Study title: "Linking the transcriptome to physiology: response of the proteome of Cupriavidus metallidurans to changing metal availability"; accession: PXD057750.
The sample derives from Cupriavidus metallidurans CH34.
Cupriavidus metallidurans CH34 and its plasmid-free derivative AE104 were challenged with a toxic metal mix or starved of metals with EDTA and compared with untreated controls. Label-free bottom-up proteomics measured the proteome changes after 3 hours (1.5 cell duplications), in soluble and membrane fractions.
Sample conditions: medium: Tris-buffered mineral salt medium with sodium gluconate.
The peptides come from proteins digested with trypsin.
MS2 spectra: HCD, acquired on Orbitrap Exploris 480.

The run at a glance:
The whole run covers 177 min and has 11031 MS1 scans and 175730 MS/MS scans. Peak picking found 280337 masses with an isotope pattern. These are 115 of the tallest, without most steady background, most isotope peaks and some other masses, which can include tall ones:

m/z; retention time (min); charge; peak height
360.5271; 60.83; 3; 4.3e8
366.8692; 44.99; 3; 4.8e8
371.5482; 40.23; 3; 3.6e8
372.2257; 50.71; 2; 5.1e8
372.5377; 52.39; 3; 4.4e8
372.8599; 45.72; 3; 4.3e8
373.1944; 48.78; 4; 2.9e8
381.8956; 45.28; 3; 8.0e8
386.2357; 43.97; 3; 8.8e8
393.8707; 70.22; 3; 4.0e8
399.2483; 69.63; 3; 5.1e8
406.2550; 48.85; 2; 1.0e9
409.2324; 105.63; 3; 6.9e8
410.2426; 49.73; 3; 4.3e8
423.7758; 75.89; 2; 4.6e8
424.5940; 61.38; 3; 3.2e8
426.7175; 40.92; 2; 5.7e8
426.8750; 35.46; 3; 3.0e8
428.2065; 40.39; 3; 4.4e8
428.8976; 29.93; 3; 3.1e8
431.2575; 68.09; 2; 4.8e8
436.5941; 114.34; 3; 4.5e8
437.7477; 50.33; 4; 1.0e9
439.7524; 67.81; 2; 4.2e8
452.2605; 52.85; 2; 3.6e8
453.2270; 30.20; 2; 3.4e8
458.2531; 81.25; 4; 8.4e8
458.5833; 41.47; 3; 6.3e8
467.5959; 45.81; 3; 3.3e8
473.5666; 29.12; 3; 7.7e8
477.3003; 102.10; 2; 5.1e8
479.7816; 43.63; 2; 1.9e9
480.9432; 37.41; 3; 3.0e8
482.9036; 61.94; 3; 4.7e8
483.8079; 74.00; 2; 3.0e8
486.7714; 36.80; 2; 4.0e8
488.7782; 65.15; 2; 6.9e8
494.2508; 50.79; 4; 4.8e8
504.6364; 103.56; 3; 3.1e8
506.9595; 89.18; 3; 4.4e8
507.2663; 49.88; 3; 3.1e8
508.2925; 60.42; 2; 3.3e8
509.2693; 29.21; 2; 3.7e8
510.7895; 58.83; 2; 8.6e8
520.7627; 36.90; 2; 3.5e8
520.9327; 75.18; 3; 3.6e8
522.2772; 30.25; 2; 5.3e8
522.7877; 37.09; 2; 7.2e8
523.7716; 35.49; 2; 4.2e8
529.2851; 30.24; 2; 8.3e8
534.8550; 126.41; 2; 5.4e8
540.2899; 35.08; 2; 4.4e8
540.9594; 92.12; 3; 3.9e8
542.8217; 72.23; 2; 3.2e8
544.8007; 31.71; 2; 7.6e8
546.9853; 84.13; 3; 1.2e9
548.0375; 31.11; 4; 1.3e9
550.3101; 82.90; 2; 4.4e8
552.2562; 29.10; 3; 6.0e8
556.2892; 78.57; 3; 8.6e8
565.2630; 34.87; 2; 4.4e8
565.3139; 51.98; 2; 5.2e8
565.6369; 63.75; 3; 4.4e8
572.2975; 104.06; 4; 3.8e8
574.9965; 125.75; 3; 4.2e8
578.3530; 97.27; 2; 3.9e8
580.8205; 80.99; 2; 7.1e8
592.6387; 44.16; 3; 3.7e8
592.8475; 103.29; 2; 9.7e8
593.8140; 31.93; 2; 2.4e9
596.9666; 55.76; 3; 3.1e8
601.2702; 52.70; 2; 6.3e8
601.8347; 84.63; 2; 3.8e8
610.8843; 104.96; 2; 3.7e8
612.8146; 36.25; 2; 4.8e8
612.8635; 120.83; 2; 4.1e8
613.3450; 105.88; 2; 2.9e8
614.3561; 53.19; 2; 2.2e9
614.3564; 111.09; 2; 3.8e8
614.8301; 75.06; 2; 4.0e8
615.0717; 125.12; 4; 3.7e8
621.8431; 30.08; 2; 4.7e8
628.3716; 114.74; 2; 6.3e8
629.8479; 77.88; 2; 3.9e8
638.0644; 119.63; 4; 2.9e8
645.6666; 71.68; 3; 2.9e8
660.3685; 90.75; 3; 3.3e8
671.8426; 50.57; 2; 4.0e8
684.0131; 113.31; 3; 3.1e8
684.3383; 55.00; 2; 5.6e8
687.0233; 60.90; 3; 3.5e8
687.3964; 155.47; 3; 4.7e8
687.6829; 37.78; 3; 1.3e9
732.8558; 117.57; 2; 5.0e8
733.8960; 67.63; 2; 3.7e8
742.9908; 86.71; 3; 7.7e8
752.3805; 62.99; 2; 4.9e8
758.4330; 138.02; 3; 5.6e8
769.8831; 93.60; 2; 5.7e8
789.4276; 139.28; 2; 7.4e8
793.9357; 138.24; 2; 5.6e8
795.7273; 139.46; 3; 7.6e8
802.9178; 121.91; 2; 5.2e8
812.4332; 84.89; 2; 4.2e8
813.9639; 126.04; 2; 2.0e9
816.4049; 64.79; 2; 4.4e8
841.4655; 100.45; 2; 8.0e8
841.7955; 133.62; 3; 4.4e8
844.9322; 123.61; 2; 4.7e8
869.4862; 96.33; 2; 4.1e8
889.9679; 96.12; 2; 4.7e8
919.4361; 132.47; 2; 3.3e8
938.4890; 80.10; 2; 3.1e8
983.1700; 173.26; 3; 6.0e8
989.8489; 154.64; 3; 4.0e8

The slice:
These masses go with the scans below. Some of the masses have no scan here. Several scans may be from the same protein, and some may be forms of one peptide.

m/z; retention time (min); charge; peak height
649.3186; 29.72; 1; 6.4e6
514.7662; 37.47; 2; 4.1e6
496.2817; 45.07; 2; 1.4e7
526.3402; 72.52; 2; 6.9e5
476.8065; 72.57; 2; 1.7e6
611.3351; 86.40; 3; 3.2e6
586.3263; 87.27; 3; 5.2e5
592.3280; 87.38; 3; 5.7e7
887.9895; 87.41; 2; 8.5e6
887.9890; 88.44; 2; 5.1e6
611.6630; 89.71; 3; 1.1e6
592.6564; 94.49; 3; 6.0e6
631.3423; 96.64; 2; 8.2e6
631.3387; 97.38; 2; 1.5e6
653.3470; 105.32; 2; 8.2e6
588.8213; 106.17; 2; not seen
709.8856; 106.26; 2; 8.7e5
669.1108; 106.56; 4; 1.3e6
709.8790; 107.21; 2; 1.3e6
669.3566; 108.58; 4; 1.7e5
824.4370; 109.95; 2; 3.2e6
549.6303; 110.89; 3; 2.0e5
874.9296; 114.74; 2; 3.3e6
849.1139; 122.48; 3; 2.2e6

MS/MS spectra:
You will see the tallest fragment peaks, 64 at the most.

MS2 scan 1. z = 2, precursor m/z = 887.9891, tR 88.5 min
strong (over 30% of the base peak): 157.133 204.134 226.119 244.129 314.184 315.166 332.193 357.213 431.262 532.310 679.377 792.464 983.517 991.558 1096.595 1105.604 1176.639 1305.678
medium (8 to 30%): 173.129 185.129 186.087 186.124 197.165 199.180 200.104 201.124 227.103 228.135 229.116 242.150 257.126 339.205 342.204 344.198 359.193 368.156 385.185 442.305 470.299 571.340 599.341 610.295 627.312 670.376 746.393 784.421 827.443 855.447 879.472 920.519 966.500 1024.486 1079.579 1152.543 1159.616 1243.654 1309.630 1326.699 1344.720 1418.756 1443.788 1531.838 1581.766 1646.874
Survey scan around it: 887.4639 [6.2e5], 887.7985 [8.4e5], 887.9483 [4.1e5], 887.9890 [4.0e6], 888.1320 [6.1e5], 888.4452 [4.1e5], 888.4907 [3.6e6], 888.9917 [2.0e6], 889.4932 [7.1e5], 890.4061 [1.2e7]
Annotation: 173.129 TV-CO internal, 186.087 AN internal, 186.124 y2-H2O, 200.104 AQ internal, 201.124 TV internal, 204.134 y2, 226.119 b2-H2O, 227.103 b2-NH3, 228.135 VQ internal, 242.150 QI internal, 244.129 b2, 257.126 ANA internal, 314.184 y3-H2O, 315.166 y3-NH3, 332.193 y3, 339.205 b3-H2O, 342.204 DLL internal, 357.213 b3, 385.185 ANAQ internal, 431.262 y4, 442.305 a4, 470.299 b4, 532.310 y5, 599.341 b5, 670.376 b6, 679.377 y6, 784.421 b7, 792.464 y7, 855.447 b8, 879.472 precursor-NH3++, 920.519 y8, 966.500 b9-NH3, 983.517 b9, 991.558 y9, 1079.579 b10-NH3, 1096.595 b10, 1105.604 y10, 1159.616 y11-NH3, 1176.639 y11, 1243.654 b11, 1305.678 y12, 1326.699 b12-H2O, 1344.720 b12, 1418.756 y13, 1443.788 b13, 1531.838 y14, 1646.874 y15
Peptide: KDLLEANAQIFTVQGK (near certain, 99%)
From: Malate dehydrogenase (mdh, Q1LKG0)
Looks chimeric with: ALAGGAQGVLQIGTTAVQNQTANHPDK [z=3] - 185.129 b2, 359.193 y3, 610.295 y5, 1024.486 y9, 1152.543 y10, 1581.766 y15

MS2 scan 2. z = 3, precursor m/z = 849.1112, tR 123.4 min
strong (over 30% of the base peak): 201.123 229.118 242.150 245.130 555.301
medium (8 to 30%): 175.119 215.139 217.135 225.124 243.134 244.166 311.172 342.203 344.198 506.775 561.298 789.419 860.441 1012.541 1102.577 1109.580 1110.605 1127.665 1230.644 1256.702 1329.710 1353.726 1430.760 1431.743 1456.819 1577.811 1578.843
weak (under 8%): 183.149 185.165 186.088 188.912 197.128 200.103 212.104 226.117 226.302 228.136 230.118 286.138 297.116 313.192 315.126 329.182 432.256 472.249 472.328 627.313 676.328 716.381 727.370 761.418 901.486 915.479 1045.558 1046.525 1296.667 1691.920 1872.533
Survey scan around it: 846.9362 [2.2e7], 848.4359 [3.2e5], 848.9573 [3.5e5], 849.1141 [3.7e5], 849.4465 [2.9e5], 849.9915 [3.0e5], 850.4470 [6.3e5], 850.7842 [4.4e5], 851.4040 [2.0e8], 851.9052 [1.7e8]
Annotation: 175.119 y1, 201.123 a2, 229.118 b2, 311.172 TVQ-H2O internal, 329.182 TVQ internal, 342.203 b3, 432.256 y4, 561.298 y5, 676.328 y6, 727.370 b7, 789.419 y7, 860.441 y8, 901.486 y16-NH3++, 1045.558 y9, 1102.577 y10, 1230.644 y11, 1329.710 y12, 1430.760 y13, 1577.811 y14
Peptide: DLLEANAQIFTVQGK(cam)ALDEVASR (likely, 75%); or something else (long shot, 25%)
From: Malate dehydrogenase (mdh, Q1LKG0), if the peptide is right

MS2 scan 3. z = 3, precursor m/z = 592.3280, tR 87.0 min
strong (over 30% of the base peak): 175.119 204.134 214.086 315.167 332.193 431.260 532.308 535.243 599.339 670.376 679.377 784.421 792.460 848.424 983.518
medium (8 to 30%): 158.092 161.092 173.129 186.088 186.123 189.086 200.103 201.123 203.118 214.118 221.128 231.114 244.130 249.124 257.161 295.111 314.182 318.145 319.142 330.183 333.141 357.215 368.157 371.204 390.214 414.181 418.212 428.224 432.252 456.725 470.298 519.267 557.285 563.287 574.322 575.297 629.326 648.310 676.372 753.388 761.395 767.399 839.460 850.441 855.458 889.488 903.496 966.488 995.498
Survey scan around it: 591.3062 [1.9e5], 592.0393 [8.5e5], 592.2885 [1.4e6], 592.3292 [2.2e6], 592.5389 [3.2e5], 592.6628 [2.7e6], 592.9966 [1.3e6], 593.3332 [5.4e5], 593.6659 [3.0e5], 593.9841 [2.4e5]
The same neutral mass as scan 1, in a different charge state, but 2 min earlier. Shared peaks include that scan's b8, b9, y2, y3, y4, y5, y6 and y7.
Annotation: 158.092 AN-CO internal, 173.129 TV-CO internal, 186.088 AN internal, 186.123 y2-H2O, 200.103 AQ internal, 201.123 TV internal, 204.134 y2, 221.128 FT-CO internal, 231.114 FT-H2O internal, 244.130 b2, 249.124 FT internal, 314.182 y3-H2O, 315.167 y3-NH3, 332.193 y3, 357.215 b3, 431.260 y4, 470.298 b4, 532.308 y5, 599.339 b5, 670.376 b6, 679.377 y6, 767.399 b7-NH3, 784.421 b7, 792.460 y7, 855.458 b8, 903.496 y8-NH3, 966.488 b9-NH3, 983.518 b9
Peptide: KDLLEANAQIFTVQGK (near certain, 99%)
From: Malate dehydrogenase (mdh, Q1LKG0)

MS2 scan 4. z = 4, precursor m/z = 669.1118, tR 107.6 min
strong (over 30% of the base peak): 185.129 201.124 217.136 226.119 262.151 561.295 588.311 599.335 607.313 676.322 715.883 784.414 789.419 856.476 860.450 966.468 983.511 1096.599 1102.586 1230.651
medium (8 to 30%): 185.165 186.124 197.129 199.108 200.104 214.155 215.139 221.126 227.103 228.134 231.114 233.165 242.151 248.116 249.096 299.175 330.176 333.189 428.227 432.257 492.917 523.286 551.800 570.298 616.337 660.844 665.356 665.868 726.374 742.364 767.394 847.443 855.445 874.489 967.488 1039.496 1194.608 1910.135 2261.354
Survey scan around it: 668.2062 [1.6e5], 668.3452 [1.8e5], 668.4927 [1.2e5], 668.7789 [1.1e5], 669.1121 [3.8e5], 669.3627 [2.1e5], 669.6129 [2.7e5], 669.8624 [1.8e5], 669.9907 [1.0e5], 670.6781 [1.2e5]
Relative to scan 1, this peptide measures about 898.45 Da heavier. Shared peaks include that scan's b5, b7, b8, b9 and b10. Moved by the same mass: that scan's y2 to 1102.586 (y10 here), y3 to 1230.651 (y11 here).
Annotation: 185.129 AL internal, 200.104 AQ internal, 201.124 TV internal, 214.155 QI-CO internal, 226.119 b2-H2O, 227.103 b2-NH3, 228.134 VQ internal, 242.151 QI internal, 262.151 y2, 333.189 y3, 428.227 b8++, 432.257 y4, 523.286 y9++, 551.800 y10++, 561.295 y5, 599.335 b5, 607.313 y11-NH3++, 665.356 y12++, 676.322 y6, 715.883 y13++, 767.394 b7-NH3, 784.414 b7, 789.419 y7, 855.445 b8, 860.450 y8, 983.511 b9, 1096.599 b10, 1102.586 y10, 1230.651 y11
Peptide: KDLLEANAQIFTVQGK(cam)ALDEVASR (very likely, 90%)
From: Malate dehydrogenase (mdh, Q1LKG0)

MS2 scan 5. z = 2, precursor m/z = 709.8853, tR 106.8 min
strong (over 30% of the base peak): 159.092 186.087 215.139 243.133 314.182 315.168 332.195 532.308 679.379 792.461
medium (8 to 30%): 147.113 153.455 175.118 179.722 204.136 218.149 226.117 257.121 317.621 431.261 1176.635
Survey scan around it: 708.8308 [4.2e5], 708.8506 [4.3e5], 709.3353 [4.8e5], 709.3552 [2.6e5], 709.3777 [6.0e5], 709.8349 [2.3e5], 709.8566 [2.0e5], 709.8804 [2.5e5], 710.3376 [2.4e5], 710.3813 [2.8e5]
Compared with scan 3, the neutral mass is about 356.21 Da lighter. Recurring here: that scan's y2, y3, y4, y5, y6 and y7. Moved by the same mass: that scan's b5 to 243.133 (b2 here).
Annotation: 147.113 y1, 186.087 AN internal, 204.136 y2, 215.139 a2, 243.133 b2, 314.182 y3-H2O, 315.168 y3-NH3, 332.195 y3, 431.261 y4, 532.308 y5, 679.379 y6, 792.461 y7, 1176.635 y11
Peptide: LEANAQIFTVQGK (near certain, 99%)
From: Malate dehydrogenase (mdh, Q1LKG0)

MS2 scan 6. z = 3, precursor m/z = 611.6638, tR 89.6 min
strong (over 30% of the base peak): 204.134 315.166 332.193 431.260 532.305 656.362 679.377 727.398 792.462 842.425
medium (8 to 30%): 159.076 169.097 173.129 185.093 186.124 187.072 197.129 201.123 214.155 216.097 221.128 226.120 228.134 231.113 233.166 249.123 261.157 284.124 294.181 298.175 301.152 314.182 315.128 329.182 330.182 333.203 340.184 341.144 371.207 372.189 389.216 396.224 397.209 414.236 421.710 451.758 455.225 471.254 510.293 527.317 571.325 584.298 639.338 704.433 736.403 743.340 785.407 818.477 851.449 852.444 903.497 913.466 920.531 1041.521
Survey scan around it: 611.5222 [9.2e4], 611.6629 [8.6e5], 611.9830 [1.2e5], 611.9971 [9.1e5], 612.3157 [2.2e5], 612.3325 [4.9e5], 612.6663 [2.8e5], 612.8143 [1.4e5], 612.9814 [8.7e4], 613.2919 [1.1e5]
Compared with scan 1, the neutral mass is about 58.01 Da heavier. The peaks in common include scan 1's y2, y3, y4, y5, y6, y7 and y8. Moved by the same mass: that scan's b7 to 842.425, b8 to 913.466, b9 to 1041.521.
Annotation: 173.129 TV-CO internal, 186.124 y2-H2O, 201.123 TV internal, 204.134 y2, 221.128 FT-CO internal, 228.134 VQ internal, 231.113 FT-H2O internal, 249.123 FT internal, 284.124 b2-H2O, 314.182 y3-H2O, 315.128 EAN internal, 315.166 y3-NH3, 329.182 TVQ internal, 332.193 y3, 389.216 QIF internal, 397.209 b3-H2O, 414.236 y4-NH3, 421.710 b7++, 431.260 y4, 451.758 y8-H2O++, 510.293 b4-H2O, 532.305 y5, 639.338 b5-H2O, 679.377 y6, 792.462 y7, 842.425 b7, 903.497 y8-NH3, 913.466 b8, 920.531 y8, 1041.521 b9
Peptide: K(cm)DLLEANAQIFTVQGK (likely, 70%); or something else (long shot, 30%)
From: Malate dehydrogenase (mdh, Q1LKG0), if the peptide is right

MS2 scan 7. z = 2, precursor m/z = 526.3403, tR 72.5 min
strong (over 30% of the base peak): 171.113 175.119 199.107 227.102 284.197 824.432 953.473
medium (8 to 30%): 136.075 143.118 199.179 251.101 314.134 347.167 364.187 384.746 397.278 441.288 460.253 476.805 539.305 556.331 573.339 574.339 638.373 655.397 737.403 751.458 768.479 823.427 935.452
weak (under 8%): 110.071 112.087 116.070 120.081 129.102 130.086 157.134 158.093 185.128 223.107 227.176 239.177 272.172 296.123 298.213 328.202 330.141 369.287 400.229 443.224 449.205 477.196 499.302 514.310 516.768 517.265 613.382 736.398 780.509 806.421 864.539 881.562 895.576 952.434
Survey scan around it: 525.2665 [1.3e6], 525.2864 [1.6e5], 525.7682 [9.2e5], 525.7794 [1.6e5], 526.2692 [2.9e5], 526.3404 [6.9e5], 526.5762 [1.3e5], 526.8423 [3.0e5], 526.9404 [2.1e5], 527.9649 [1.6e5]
Annotation: 112.087 R-NH3 immonium, 143.118 a2, 158.093 y1-NH3, 171.113 b2, 175.119 y1, 272.172 y2, 284.197 b3, 298.213 ALL internal, 328.202 y6++, 369.287 a4, 384.746 y7++, 397.278 b4, 441.288 y8++, 476.805 y9++, 539.305 y5-NH3, 556.331 y5, 638.373 y6-NH3, 655.397 y6, 751.458 y7-NH3, 768.479 y7, 780.509 b8, 864.539 y8-NH3, 881.562 y8
Peptide: VALLVGARPR (near certain, 99%)
From: Malate dehydrogenase (mdh, Q1LKG0)

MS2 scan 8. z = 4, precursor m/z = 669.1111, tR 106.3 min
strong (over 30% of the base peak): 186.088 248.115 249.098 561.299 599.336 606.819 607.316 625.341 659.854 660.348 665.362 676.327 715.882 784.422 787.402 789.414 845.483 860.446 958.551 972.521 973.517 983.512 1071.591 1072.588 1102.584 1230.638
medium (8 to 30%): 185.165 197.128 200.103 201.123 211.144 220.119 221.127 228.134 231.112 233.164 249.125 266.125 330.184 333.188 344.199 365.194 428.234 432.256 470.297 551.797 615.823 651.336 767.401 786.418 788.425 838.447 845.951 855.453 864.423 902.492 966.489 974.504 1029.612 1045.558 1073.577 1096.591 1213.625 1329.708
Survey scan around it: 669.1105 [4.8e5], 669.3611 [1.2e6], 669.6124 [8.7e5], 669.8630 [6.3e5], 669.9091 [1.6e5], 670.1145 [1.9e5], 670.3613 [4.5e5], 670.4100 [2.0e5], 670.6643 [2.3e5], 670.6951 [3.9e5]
The same precursor as scan 4. The peaks in common include that scan's y6, y7, y8, y10, y10++, y11, y12++ and y13++.
Annotation: 186.088 AN internal, 200.103 AQ internal, 201.123 TV internal, 221.127 FT-CO internal, 228.134 VQ internal, 231.112 FT-H2O internal, 249.125 FT internal, 333.188 y3, 428.234 b8++, 432.256 y4, 470.297 b4, 551.797 y10++, 561.299 y5, 599.336 b5, 606.819 y11-H2O++, 607.316 y11-NH3++, 615.823 y11++, 665.362 y12++, 676.327 y6, 715.882 y13++, 767.401 b7-NH3, 784.422 b7, 786.418 b14++, 789.414 y7, 838.447 b8-NH3, 845.951 y15++, 855.453 b8, 860.446 y8, 966.489 b9-NH3, 983.512 b9, 1045.558 y9, 1096.591 b10, 1102.584 y10, 1213.625 y11-NH3, 1230.638 y11, 1329.708 y12
Peptide: KDLLEANAQIFTVQGK(cam)ALDEVASR (likely, 75%); or something else (long shot, 25%)
From: Malate dehydrogenase (mdh, Q1LKG0), if the peptide is right

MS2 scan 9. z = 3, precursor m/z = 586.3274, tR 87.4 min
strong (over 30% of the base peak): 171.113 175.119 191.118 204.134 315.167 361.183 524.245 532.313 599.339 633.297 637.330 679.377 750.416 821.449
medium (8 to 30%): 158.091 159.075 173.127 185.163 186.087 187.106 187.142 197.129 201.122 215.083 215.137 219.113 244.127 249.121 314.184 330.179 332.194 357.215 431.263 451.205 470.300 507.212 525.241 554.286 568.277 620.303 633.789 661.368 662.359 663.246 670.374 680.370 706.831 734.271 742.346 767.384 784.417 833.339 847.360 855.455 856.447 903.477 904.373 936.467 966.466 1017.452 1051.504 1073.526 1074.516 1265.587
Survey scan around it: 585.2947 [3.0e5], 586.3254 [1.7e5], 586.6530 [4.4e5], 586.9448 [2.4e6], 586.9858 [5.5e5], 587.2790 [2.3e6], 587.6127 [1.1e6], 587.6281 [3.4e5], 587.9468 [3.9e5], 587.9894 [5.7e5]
Annotation: none
Peptide: unidentified

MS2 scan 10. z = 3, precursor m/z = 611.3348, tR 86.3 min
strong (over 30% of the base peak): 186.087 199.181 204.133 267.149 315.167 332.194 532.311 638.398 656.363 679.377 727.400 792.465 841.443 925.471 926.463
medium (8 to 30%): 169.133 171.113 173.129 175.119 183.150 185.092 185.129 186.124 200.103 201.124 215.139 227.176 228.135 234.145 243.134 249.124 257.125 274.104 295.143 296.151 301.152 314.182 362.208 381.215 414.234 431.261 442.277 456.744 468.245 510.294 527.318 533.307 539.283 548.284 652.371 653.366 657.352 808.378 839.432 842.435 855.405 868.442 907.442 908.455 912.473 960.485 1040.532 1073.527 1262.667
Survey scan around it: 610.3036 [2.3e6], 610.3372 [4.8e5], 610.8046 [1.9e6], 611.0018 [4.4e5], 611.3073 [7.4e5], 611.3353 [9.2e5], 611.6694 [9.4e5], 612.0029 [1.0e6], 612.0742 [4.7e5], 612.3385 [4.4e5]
Compared with scan 1, this peptide measures about 57.02 Da heavier. Recurring here: that scan's y2, y3, y4, y5, y6 and y7. Moved by the same mass: scan 1's b2 to 301.152, b3 to 414.234, b4 to 527.318, b5 to 656.363, b6 to 727.400.
Annotation: 186.124 y2-H2O, 204.133 y2, 257.125 ANA internal, 301.152 b2, 314.182 y3-H2O, 315.167 y3-NH3, 332.194 y3, 362.208 IFT internal, 414.234 b3, 431.261 y4, 456.744 b8++, 510.294 b4-NH3, 527.318 b4, 532.311 y5, 656.363 b5, 679.377 y6, 727.400 b6, 792.465 y7, 841.443 b7, 912.473 b8, 1040.532 b9
Peptide: K(cam)DLLEANAQIFTVQGK (likely, 70%); or (cam)-KDLLEANAQIFTVQGK (long shot, 15%)
The fragments leave the site open.
From: Malate dehydrogenase (mdh, Q1LKG0)

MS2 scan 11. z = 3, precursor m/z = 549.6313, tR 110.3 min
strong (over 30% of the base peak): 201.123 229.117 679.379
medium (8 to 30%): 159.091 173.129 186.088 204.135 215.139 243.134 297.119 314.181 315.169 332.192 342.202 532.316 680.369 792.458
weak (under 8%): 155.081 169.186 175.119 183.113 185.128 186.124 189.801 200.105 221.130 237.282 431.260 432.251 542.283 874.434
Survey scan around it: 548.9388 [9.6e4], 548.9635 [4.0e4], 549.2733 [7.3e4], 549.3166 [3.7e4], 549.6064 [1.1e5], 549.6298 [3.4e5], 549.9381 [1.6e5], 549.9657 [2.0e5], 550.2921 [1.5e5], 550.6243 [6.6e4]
Compared with scan 3, the neutral mass is about 128.09 Da lighter. Shared peaks include scan 3's y2, y3, y4, y5, y6 and y7. Shifted by that mass: that scan's b3 to 229.117 (b2 here), b4 to 342.202 (b3 here), b6 to 542.283 (b5 here).
Annotation: 186.088 AN internal, 186.124 y2-H2O, 201.123 a2, 204.135 y2, 215.139 LE-CO internal, 229.117 b2, 243.134 LE internal, 314.181 y3-H2O, 315.169 y3-NH3, 332.192 y3, 342.202 b3, 431.260 y4, 532.316 y5, 542.283 b5, 679.379 y6, 792.458 y7
Peptide: DLLEANAQIFTVQGK (near certain, 99%)
From: Malate dehydrogenase (mdh, Q1LKG0)

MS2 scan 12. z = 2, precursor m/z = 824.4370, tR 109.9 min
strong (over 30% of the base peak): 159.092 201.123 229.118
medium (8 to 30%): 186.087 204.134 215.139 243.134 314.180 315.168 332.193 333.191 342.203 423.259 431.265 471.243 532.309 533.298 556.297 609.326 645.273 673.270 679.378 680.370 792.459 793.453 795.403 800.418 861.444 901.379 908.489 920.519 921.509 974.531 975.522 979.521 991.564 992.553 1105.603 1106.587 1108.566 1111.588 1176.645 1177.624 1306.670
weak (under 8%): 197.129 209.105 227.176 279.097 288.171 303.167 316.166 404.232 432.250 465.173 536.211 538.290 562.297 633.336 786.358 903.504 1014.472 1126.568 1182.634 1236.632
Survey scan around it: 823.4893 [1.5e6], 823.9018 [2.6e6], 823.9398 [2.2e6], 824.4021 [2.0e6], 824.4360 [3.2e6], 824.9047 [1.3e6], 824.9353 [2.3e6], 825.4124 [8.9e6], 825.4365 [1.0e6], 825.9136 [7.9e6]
Against scan 11, this peptide measures about 0.99 Da heavier. The peaks in common include scan 11's b2, b3, y2, y3, y4, y5, y6 and y7.
Annotation: 186.087 QG internal, 201.123 a2, 204.134 y2, 215.139 LE-CO internal, 227.176 LL internal, 229.118 b2, 243.134 LE internal, 314.180 y3-H2O, 315.168 y3-NH3, 332.193 y3, 342.203 b3, 431.265 y4, 471.243 b4, 532.309 y5, 679.378 y6, 792.459 y7, 903.504 y8-NH3, 920.519 y8, 974.531 y9-NH3, 991.564 y9, 1106.587 y10, 1177.624 y11, 1306.670 y12
Peptide: DLLEAN(deam)AQIFTVQGK (very likely, 90%); or DLLEANAQ(deam)IFTVQGK (long shot, 5%)
The fragments leave the site open.
From: Malate dehydrogenase (mdh, Q1LKG0)

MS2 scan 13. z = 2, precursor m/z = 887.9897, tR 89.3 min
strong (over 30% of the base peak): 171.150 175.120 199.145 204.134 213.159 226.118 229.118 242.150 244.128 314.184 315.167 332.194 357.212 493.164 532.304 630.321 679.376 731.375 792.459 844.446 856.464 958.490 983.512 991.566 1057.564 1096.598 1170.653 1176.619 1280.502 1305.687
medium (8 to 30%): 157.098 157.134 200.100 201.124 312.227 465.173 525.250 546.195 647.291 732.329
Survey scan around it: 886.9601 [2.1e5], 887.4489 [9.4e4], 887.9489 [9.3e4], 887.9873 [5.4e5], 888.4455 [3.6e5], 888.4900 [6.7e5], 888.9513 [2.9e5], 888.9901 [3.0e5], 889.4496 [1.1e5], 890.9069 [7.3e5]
Same precursor as scan 1. The peaks in common include scan 1's y2, y3, y5, y6, y7, y9, y11 and y12.
Annotation: 200.100 AQ internal, 201.124 TV internal, 204.134 y2, 226.118 b2-H2O, 229.118 DL internal, 242.150 QI internal, 244.128 b2, 314.184 y3-H2O, 315.167 y3-NH3, 332.194 y3, 357.212 b3, 532.304 y5, 679.376 y6, 792.459 y7, 983.512 b9, 991.566 y9, 1096.598 b10, 1176.619 y11, 1305.687 y12
Peptide: KDLLEANAQIFTVQGK (near certain, 99%)
From: Malate dehydrogenase (mdh, Q1LKG0)

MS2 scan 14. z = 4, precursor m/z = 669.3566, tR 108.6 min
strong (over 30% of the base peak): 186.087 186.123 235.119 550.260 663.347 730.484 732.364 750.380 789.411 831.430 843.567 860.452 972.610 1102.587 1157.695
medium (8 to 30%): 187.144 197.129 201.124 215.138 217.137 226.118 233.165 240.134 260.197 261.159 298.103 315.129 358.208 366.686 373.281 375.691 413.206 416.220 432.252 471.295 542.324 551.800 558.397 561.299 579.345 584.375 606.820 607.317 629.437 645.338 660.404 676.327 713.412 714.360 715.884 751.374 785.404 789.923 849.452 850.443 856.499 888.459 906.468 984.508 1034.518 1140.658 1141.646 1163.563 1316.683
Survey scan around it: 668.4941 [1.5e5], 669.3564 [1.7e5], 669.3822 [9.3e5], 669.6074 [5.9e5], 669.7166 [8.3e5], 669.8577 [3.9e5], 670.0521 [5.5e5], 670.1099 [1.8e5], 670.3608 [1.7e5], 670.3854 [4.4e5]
Annotation: 226.118 b2-H2O, 432.252 y4, 561.299 y5, 607.317 y16+++, 676.327 y6, 789.411 y7, 789.923 y14++, 849.452 y23+++, 860.452 y8
Peptide: KDLLEANAQIFTVQGK(cm)ALDEVASR (long shot, 35%); or something else (likely, 65%)
From: Malate dehydrogenase (mdh, Q1LKG0), if the peptide is right

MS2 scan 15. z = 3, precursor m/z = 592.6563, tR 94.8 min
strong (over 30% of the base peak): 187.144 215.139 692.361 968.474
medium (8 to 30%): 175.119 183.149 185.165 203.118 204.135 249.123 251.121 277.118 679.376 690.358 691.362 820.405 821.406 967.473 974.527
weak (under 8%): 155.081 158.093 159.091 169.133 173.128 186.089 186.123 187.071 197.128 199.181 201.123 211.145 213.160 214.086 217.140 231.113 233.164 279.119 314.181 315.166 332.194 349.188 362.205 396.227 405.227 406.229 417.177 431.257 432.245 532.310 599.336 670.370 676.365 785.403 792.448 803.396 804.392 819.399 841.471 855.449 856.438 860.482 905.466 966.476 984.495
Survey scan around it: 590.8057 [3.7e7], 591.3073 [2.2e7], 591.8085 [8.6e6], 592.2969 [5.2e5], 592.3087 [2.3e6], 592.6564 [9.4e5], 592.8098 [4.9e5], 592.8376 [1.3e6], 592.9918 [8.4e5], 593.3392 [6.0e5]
Compared with scan 13, the neutral mass is about 0.98 Da heavier. The peaks in common include scan 13's y2, y3, y5, y6 and y7. Shifted by that mass: scan 13's b9 to 984.495.
Annotation: 186.123 y2-H2O, 204.135 y2, 314.181 y3-H2O, 315.166 y3-NH3, 332.194 y3, 431.257 y4, 532.310 y5, 599.336 b5, 670.370 b6, 679.376 y6, 785.403 b7, 792.448 y7, 856.438 b8, 966.476 b9-H2O, 967.473 b9-NH3, 974.527 y9-NH3, 984.495 b9
Peptide: KDLLEAN(deam)AQIFTVQGK (near certain, 98%)
From: Malate dehydrogenase (mdh, Q1LKG0)

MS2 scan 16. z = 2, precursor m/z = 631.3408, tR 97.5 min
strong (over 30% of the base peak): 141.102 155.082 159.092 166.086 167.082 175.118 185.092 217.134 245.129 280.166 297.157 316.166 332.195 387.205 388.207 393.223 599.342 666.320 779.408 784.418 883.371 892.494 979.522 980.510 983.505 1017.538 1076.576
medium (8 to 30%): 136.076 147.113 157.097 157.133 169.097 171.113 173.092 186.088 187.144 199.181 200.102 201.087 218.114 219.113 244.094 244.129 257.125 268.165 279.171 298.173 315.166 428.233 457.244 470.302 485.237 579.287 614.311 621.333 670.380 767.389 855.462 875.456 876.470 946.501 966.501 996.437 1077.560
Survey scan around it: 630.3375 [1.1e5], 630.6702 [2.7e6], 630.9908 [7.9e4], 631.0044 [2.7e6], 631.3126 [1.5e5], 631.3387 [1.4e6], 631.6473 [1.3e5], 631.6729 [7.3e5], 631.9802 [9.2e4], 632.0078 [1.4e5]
Against scan 3, this peptide measures about 513.30 Da lighter. The peaks in common include that scan's b2, b4, b5, b6, b7, b8 and b9. Shifted by that mass: that scan's y6 to 166.086 (y1 here), y7 to 279.171 (y2 here).
Annotation: 166.086 y1, 244.129 b2, 279.171 y2, 428.233 b8++, 470.302 b4, 599.342 b5, 670.380 b6, 767.389 b7-NH3, 784.418 b7, 855.462 b8, 966.501 b9-NH3, 983.505 b9
Peptide: KDLLEANAQIF (near certain, 99%)
From: Malate dehydrogenase (mdh, Q1LKG0)

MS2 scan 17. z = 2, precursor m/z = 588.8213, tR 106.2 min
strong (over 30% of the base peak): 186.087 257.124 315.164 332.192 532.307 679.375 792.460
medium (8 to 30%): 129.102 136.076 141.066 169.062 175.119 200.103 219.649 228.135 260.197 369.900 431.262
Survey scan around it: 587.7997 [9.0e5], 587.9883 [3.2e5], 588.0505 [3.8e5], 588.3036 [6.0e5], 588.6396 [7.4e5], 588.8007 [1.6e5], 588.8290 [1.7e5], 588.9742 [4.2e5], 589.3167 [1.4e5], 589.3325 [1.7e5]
Relative to scan 5, the neutral mass is about 242.13 Da lighter. Recurring here: scan 5's y3, y4, y5, y6 and y7.
Annotation: 129.102 y1-H2O, 169.062 b2-NH3, 186.087 b2, 200.103 AQ internal, 228.135 VQ internal, 257.124 b3, 315.164 y3-NH3, 332.192 y3, 431.262 y4, 532.307 y5, 679.375 y6, 792.460 y7
Peptide: ANAQIFTVQGK (near certain, 99%)
From: Malate dehydrogenase (mdh, Q1LKG0)

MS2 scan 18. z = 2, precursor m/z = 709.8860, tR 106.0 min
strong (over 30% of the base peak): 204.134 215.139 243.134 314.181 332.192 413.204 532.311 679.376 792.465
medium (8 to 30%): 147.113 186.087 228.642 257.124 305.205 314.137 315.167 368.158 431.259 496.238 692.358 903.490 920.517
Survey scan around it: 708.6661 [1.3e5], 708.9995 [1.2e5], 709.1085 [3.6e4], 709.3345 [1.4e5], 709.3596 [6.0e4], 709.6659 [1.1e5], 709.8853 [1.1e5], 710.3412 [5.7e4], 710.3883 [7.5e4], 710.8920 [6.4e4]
The same precursor as scan 5. The peaks in common include scan 5's b2, y1, y2, y3, y4, y5, y6 and y7.
Annotation: 147.113 y1, 186.087 AN internal, 204.134 y2, 215.139 a2, 243.134 b2, 257.124 ANA internal, 314.181 y3-H2O, 315.167 y3-NH3, 332.192 y3, 431.259 y4, 532.311 y5, 679.376 y6, 792.465 y7, 903.490 y8-NH3, 920.517 y8
Peptide: LEANAQIFTVQGK (near certain, 99%)
From: Malate dehydrogenase (mdh, Q1LKG0)

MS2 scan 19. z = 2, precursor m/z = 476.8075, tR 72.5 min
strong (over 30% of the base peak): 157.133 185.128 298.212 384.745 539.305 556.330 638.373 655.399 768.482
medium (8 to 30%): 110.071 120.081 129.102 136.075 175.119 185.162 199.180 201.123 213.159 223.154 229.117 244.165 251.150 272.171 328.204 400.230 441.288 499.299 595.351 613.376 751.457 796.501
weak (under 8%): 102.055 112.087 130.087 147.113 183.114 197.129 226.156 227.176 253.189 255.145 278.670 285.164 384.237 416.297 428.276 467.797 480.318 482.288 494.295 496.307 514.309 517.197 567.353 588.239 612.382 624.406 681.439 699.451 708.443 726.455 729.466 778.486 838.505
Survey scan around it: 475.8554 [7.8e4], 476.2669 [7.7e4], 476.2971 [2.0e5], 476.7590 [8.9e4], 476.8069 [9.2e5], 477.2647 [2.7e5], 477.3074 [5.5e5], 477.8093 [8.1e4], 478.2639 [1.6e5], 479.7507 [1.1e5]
Relative to scan 7, the neutral mass is about 99.07 Da lighter. Shared peaks include that scan's y1, y2, y5, y6, y6++, y7, y7++ and y8++. Shifted by that mass: that scan's b3 to 185.128 (b2 here), b4 to 298.212 (b3 here), b8 to 681.439 (b7 here).
Annotation: 112.087 R-NH3 immonium, 157.133 a2, 175.119 y1, 185.128 b2, 199.180 LL-CO internal, 213.159 LV internal, 227.176 LL internal, 255.145 y2-NH3, 272.171 y2, 278.670 y5++, 285.164 GAR internal, 298.212 b3, 328.204 y6++, 384.237 VGAR internal, 384.745 y7++, 428.276 y3, 441.288 y8++, 467.797 precursor-H2O++, 482.288 y4-NH3, 539.305 y5-NH3, 556.330 y5, 638.373 y6-NH3, 655.399 y6, 681.439 b7, 751.457 y7-NH3, 768.482 y7, 778.486 b8
Peptide: ALLVGARPR (near certain, 99%)
From: Malate dehydrogenase (mdh, Q1LKG0)

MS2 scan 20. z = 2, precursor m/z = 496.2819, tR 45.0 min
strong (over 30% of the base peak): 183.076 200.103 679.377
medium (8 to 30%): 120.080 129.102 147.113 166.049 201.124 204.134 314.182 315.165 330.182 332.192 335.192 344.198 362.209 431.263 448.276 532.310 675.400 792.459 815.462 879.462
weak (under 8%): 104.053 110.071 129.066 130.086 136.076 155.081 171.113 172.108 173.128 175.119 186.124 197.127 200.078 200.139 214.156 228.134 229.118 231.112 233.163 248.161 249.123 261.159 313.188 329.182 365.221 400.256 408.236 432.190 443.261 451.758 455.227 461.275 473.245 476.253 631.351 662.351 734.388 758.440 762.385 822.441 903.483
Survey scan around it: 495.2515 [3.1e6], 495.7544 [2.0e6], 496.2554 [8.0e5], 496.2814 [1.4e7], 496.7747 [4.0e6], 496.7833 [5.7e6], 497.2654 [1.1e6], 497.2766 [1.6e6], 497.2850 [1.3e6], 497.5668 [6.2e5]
Against scan 17, this peptide measures about 185.08 Da lighter. The peaks in common include that scan's y3, y4, y5, y6 and y7.
Annotation: 120.080 F immonium, 129.102 y1-H2O, 130.086 y1-NH3, 147.113 y1, 172.108 a2, 173.128 TV-CO internal, 183.076 b2-NH3, 186.124 y2-H2O, 200.103 b2, 200.139 VQ-CO internal, 201.124 TV internal, 204.134 y2, 228.134 VQ internal, 231.112 FT-H2O internal, 233.163 IF-CO internal, 249.123 FT internal, 261.159 IF internal, 313.188 b3, 314.182 y3-H2O, 315.165 y3-NH3, 329.182 TVQ internal, 332.192 y3, 344.198 IFT-H2O internal, 362.209 IFT internal, 431.263 y4, 451.758 y8-H2O++, 461.275 IFTV internal, 476.253 FTVQ internal, 532.310 y5, 662.351 y6-NH3, 679.377 y6, 792.459 y7, 903.483 y8-NH3
Peptide: AQIFTVQGK (near certain, 99%)
From: Malate dehydrogenase (mdh, Q1LKG0)

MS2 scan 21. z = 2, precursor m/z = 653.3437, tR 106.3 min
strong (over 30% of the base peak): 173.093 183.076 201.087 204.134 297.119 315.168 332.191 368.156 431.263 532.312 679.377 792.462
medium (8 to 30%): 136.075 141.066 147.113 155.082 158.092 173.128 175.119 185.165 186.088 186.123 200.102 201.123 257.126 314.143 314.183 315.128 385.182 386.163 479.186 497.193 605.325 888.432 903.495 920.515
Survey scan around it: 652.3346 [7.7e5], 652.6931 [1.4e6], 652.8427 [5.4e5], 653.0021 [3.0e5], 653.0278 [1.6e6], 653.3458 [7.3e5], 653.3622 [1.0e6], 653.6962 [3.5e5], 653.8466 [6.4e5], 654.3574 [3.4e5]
Compared with scan 5, this peptide measures about 113.08 Da lighter. Shared peaks include that scan's y1, y2, y3, y4, y5, y6 and y7.
Annotation: 147.113 y1, 158.092 AN-CO internal, 173.093 a2, 173.128 TV-CO internal, 183.076 b2-H2O, 186.088 AN internal, 186.123 y2-H2O, 200.102 AQ internal, 201.087 b2, 201.123 TV internal, 204.134 y2, 257.126 ANA internal, 297.119 b3-H2O, 314.143 NAQ internal, 314.183 y3-H2O, 315.128 b3, 315.168 y3-NH3, 332.191 y3, 368.156 b4-H2O, 385.182 ANAQ internal, 386.163 b4, 431.263 y4, 497.193 b5-NH3, 532.312 y5, 679.377 y6, 792.462 y7, 903.495 y8-NH3, 920.515 y8
Peptide: EANAQIFTVQGK (near certain, 99%)
From: Malate dehydrogenase (mdh, Q1LKG0)

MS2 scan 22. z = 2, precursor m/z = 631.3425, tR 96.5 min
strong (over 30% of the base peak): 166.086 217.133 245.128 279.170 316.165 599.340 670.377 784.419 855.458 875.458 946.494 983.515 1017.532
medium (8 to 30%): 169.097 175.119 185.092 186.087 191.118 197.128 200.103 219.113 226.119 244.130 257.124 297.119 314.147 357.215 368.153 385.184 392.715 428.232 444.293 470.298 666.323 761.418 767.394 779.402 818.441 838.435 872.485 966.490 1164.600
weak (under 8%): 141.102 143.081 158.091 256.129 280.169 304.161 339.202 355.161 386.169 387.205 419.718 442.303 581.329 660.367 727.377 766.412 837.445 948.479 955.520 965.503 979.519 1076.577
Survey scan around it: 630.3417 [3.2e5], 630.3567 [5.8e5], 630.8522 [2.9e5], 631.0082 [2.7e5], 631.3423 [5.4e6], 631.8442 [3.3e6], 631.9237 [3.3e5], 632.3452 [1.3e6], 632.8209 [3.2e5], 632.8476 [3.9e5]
The same precursor as scan 16. The peaks in common include scan 16's b5, b6, b7, b8, b8++, b9, y1 and y2.
Annotation: 166.086 y1, 226.119 b2-H2O, 244.130 b2, 257.124 ANA internal, 279.170 y2, 314.147 NAQ internal, 339.202 b3-H2O, 357.215 b3, 385.184 ANAQ internal, 386.169 EANA internal, 392.715 b7++, 419.718 b8-NH3++, 428.232 b8++, 442.303 a4, 470.298 b4, 581.329 b5-H2O, 599.340 b5, 670.377 b6, 766.412 b7-H2O, 767.394 b7-NH3, 784.419 b7, 837.445 b8-H2O, 838.435 b8-NH3, 855.458 b8, 955.520 a9, 965.503 b9-H2O, 966.490 b9-NH3, 983.515 b9
Peptide: KDLLEANAQIF (near certain, 99%)
From: Malate dehydrogenase (mdh, Q1LKG0)

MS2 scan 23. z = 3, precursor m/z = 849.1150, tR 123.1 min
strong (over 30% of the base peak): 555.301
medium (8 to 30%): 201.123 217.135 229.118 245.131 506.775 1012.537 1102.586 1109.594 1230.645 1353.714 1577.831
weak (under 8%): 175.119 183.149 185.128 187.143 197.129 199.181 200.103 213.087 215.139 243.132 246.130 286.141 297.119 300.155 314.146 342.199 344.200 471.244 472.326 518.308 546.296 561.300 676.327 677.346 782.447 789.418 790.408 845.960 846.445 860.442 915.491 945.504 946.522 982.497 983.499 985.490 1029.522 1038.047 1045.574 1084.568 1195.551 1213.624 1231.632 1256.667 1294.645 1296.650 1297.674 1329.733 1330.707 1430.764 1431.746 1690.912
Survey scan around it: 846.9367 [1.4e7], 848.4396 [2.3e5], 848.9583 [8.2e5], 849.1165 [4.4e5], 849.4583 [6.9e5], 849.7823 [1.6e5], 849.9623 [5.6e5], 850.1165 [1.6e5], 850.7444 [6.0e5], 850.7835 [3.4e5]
Against scan 4, this peptide measures about 128.09 Da lighter. Recurring here: that scan's y5, y6, y7, y8, y10 and y11. Moved by the same mass: scan 4's b5 to 471.244 (b4 here).
Annotation: 175.119 y1, 201.123 a2, 229.118 b2, 300.155 ALD internal, 314.146 NAQ internal, 342.199 b3, 471.244 b4, 561.300 y5, 676.327 y6, 789.418 y7, 845.960 y15++, 860.442 y8, 945.504 y17++, 1038.047 y19++, 1045.574 y9, 1084.568 y10-H2O, 1102.586 y10, 1213.624 y11-NH3, 1230.645 y11, 1297.674 b12-H2O, 1430.764 y13, 1577.831 y14, 1690.912 y15
Peptide: DLLEANAQIFTVQGK(cam)ALDEVASR (likely, 75%); or something else (long shot, 25%)
From: Malate dehydrogenase (mdh, Q1LKG0), if the peptide is right

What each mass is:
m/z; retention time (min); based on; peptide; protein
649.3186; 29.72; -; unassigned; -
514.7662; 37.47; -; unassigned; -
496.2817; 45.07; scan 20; AQIFTVQGK; mdh
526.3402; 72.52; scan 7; VALLVGARPR; mdh
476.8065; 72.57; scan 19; ALLVGARPR; mdh
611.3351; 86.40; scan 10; K(cam)DLLEANAQIFTVQGK (site uncertain); mdh
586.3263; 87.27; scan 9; unassigned; -
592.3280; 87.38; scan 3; KDLLEANAQIFTVQGK; mdh
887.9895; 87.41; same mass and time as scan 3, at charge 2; KDLLEANAQIFTVQGK; mdh
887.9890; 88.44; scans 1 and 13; KDLLEANAQIFTVQGK; mdh
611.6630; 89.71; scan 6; K(cm)DLLEANAQIFTVQGK (uncertain); mdh, if the peptide is right
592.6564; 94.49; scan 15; KDLLEAN(deam)AQIFTVQGK; mdh
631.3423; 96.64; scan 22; KDLLEANAQIF; mdh
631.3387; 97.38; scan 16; KDLLEANAQIF; mdh
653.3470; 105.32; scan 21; EANAQIFTVQGK; mdh
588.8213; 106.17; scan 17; ANAQIFTVQGK; mdh
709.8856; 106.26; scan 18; LEANAQIFTVQGK; mdh
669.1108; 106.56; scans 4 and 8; KDLLEANAQIFTVQGK(cam)ALDEVASR; mdh
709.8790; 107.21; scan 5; LEANAQIFTVQGK; mdh
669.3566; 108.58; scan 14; KDLLEANAQIFTVQGK(cm)ALDEVASR (only a guess); mdh, if the peptide is right
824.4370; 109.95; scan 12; DLLEAN(deam)AQIFTVQGK (site uncertain); mdh
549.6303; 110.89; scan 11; DLLEANAQIFTVQGK; mdh
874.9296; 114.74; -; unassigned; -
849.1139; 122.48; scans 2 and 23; DLLEANAQIFTVQGK(cam)ALDEVASR (uncertain); mdh, if the peptide is right

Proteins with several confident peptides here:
- Scans 1, 3, 4, 5, 7, 10, 11, 12, 13, 15, 16, 17, 18, 19, 20, 21 and 22: 10 peptides of Malate dehydrogenase (mdh, Q1LKG0). These scans cover residues 84-93 and 100-123 of its 327 residues. Scans 2, 6, 8, 14 and 23 may belong here too.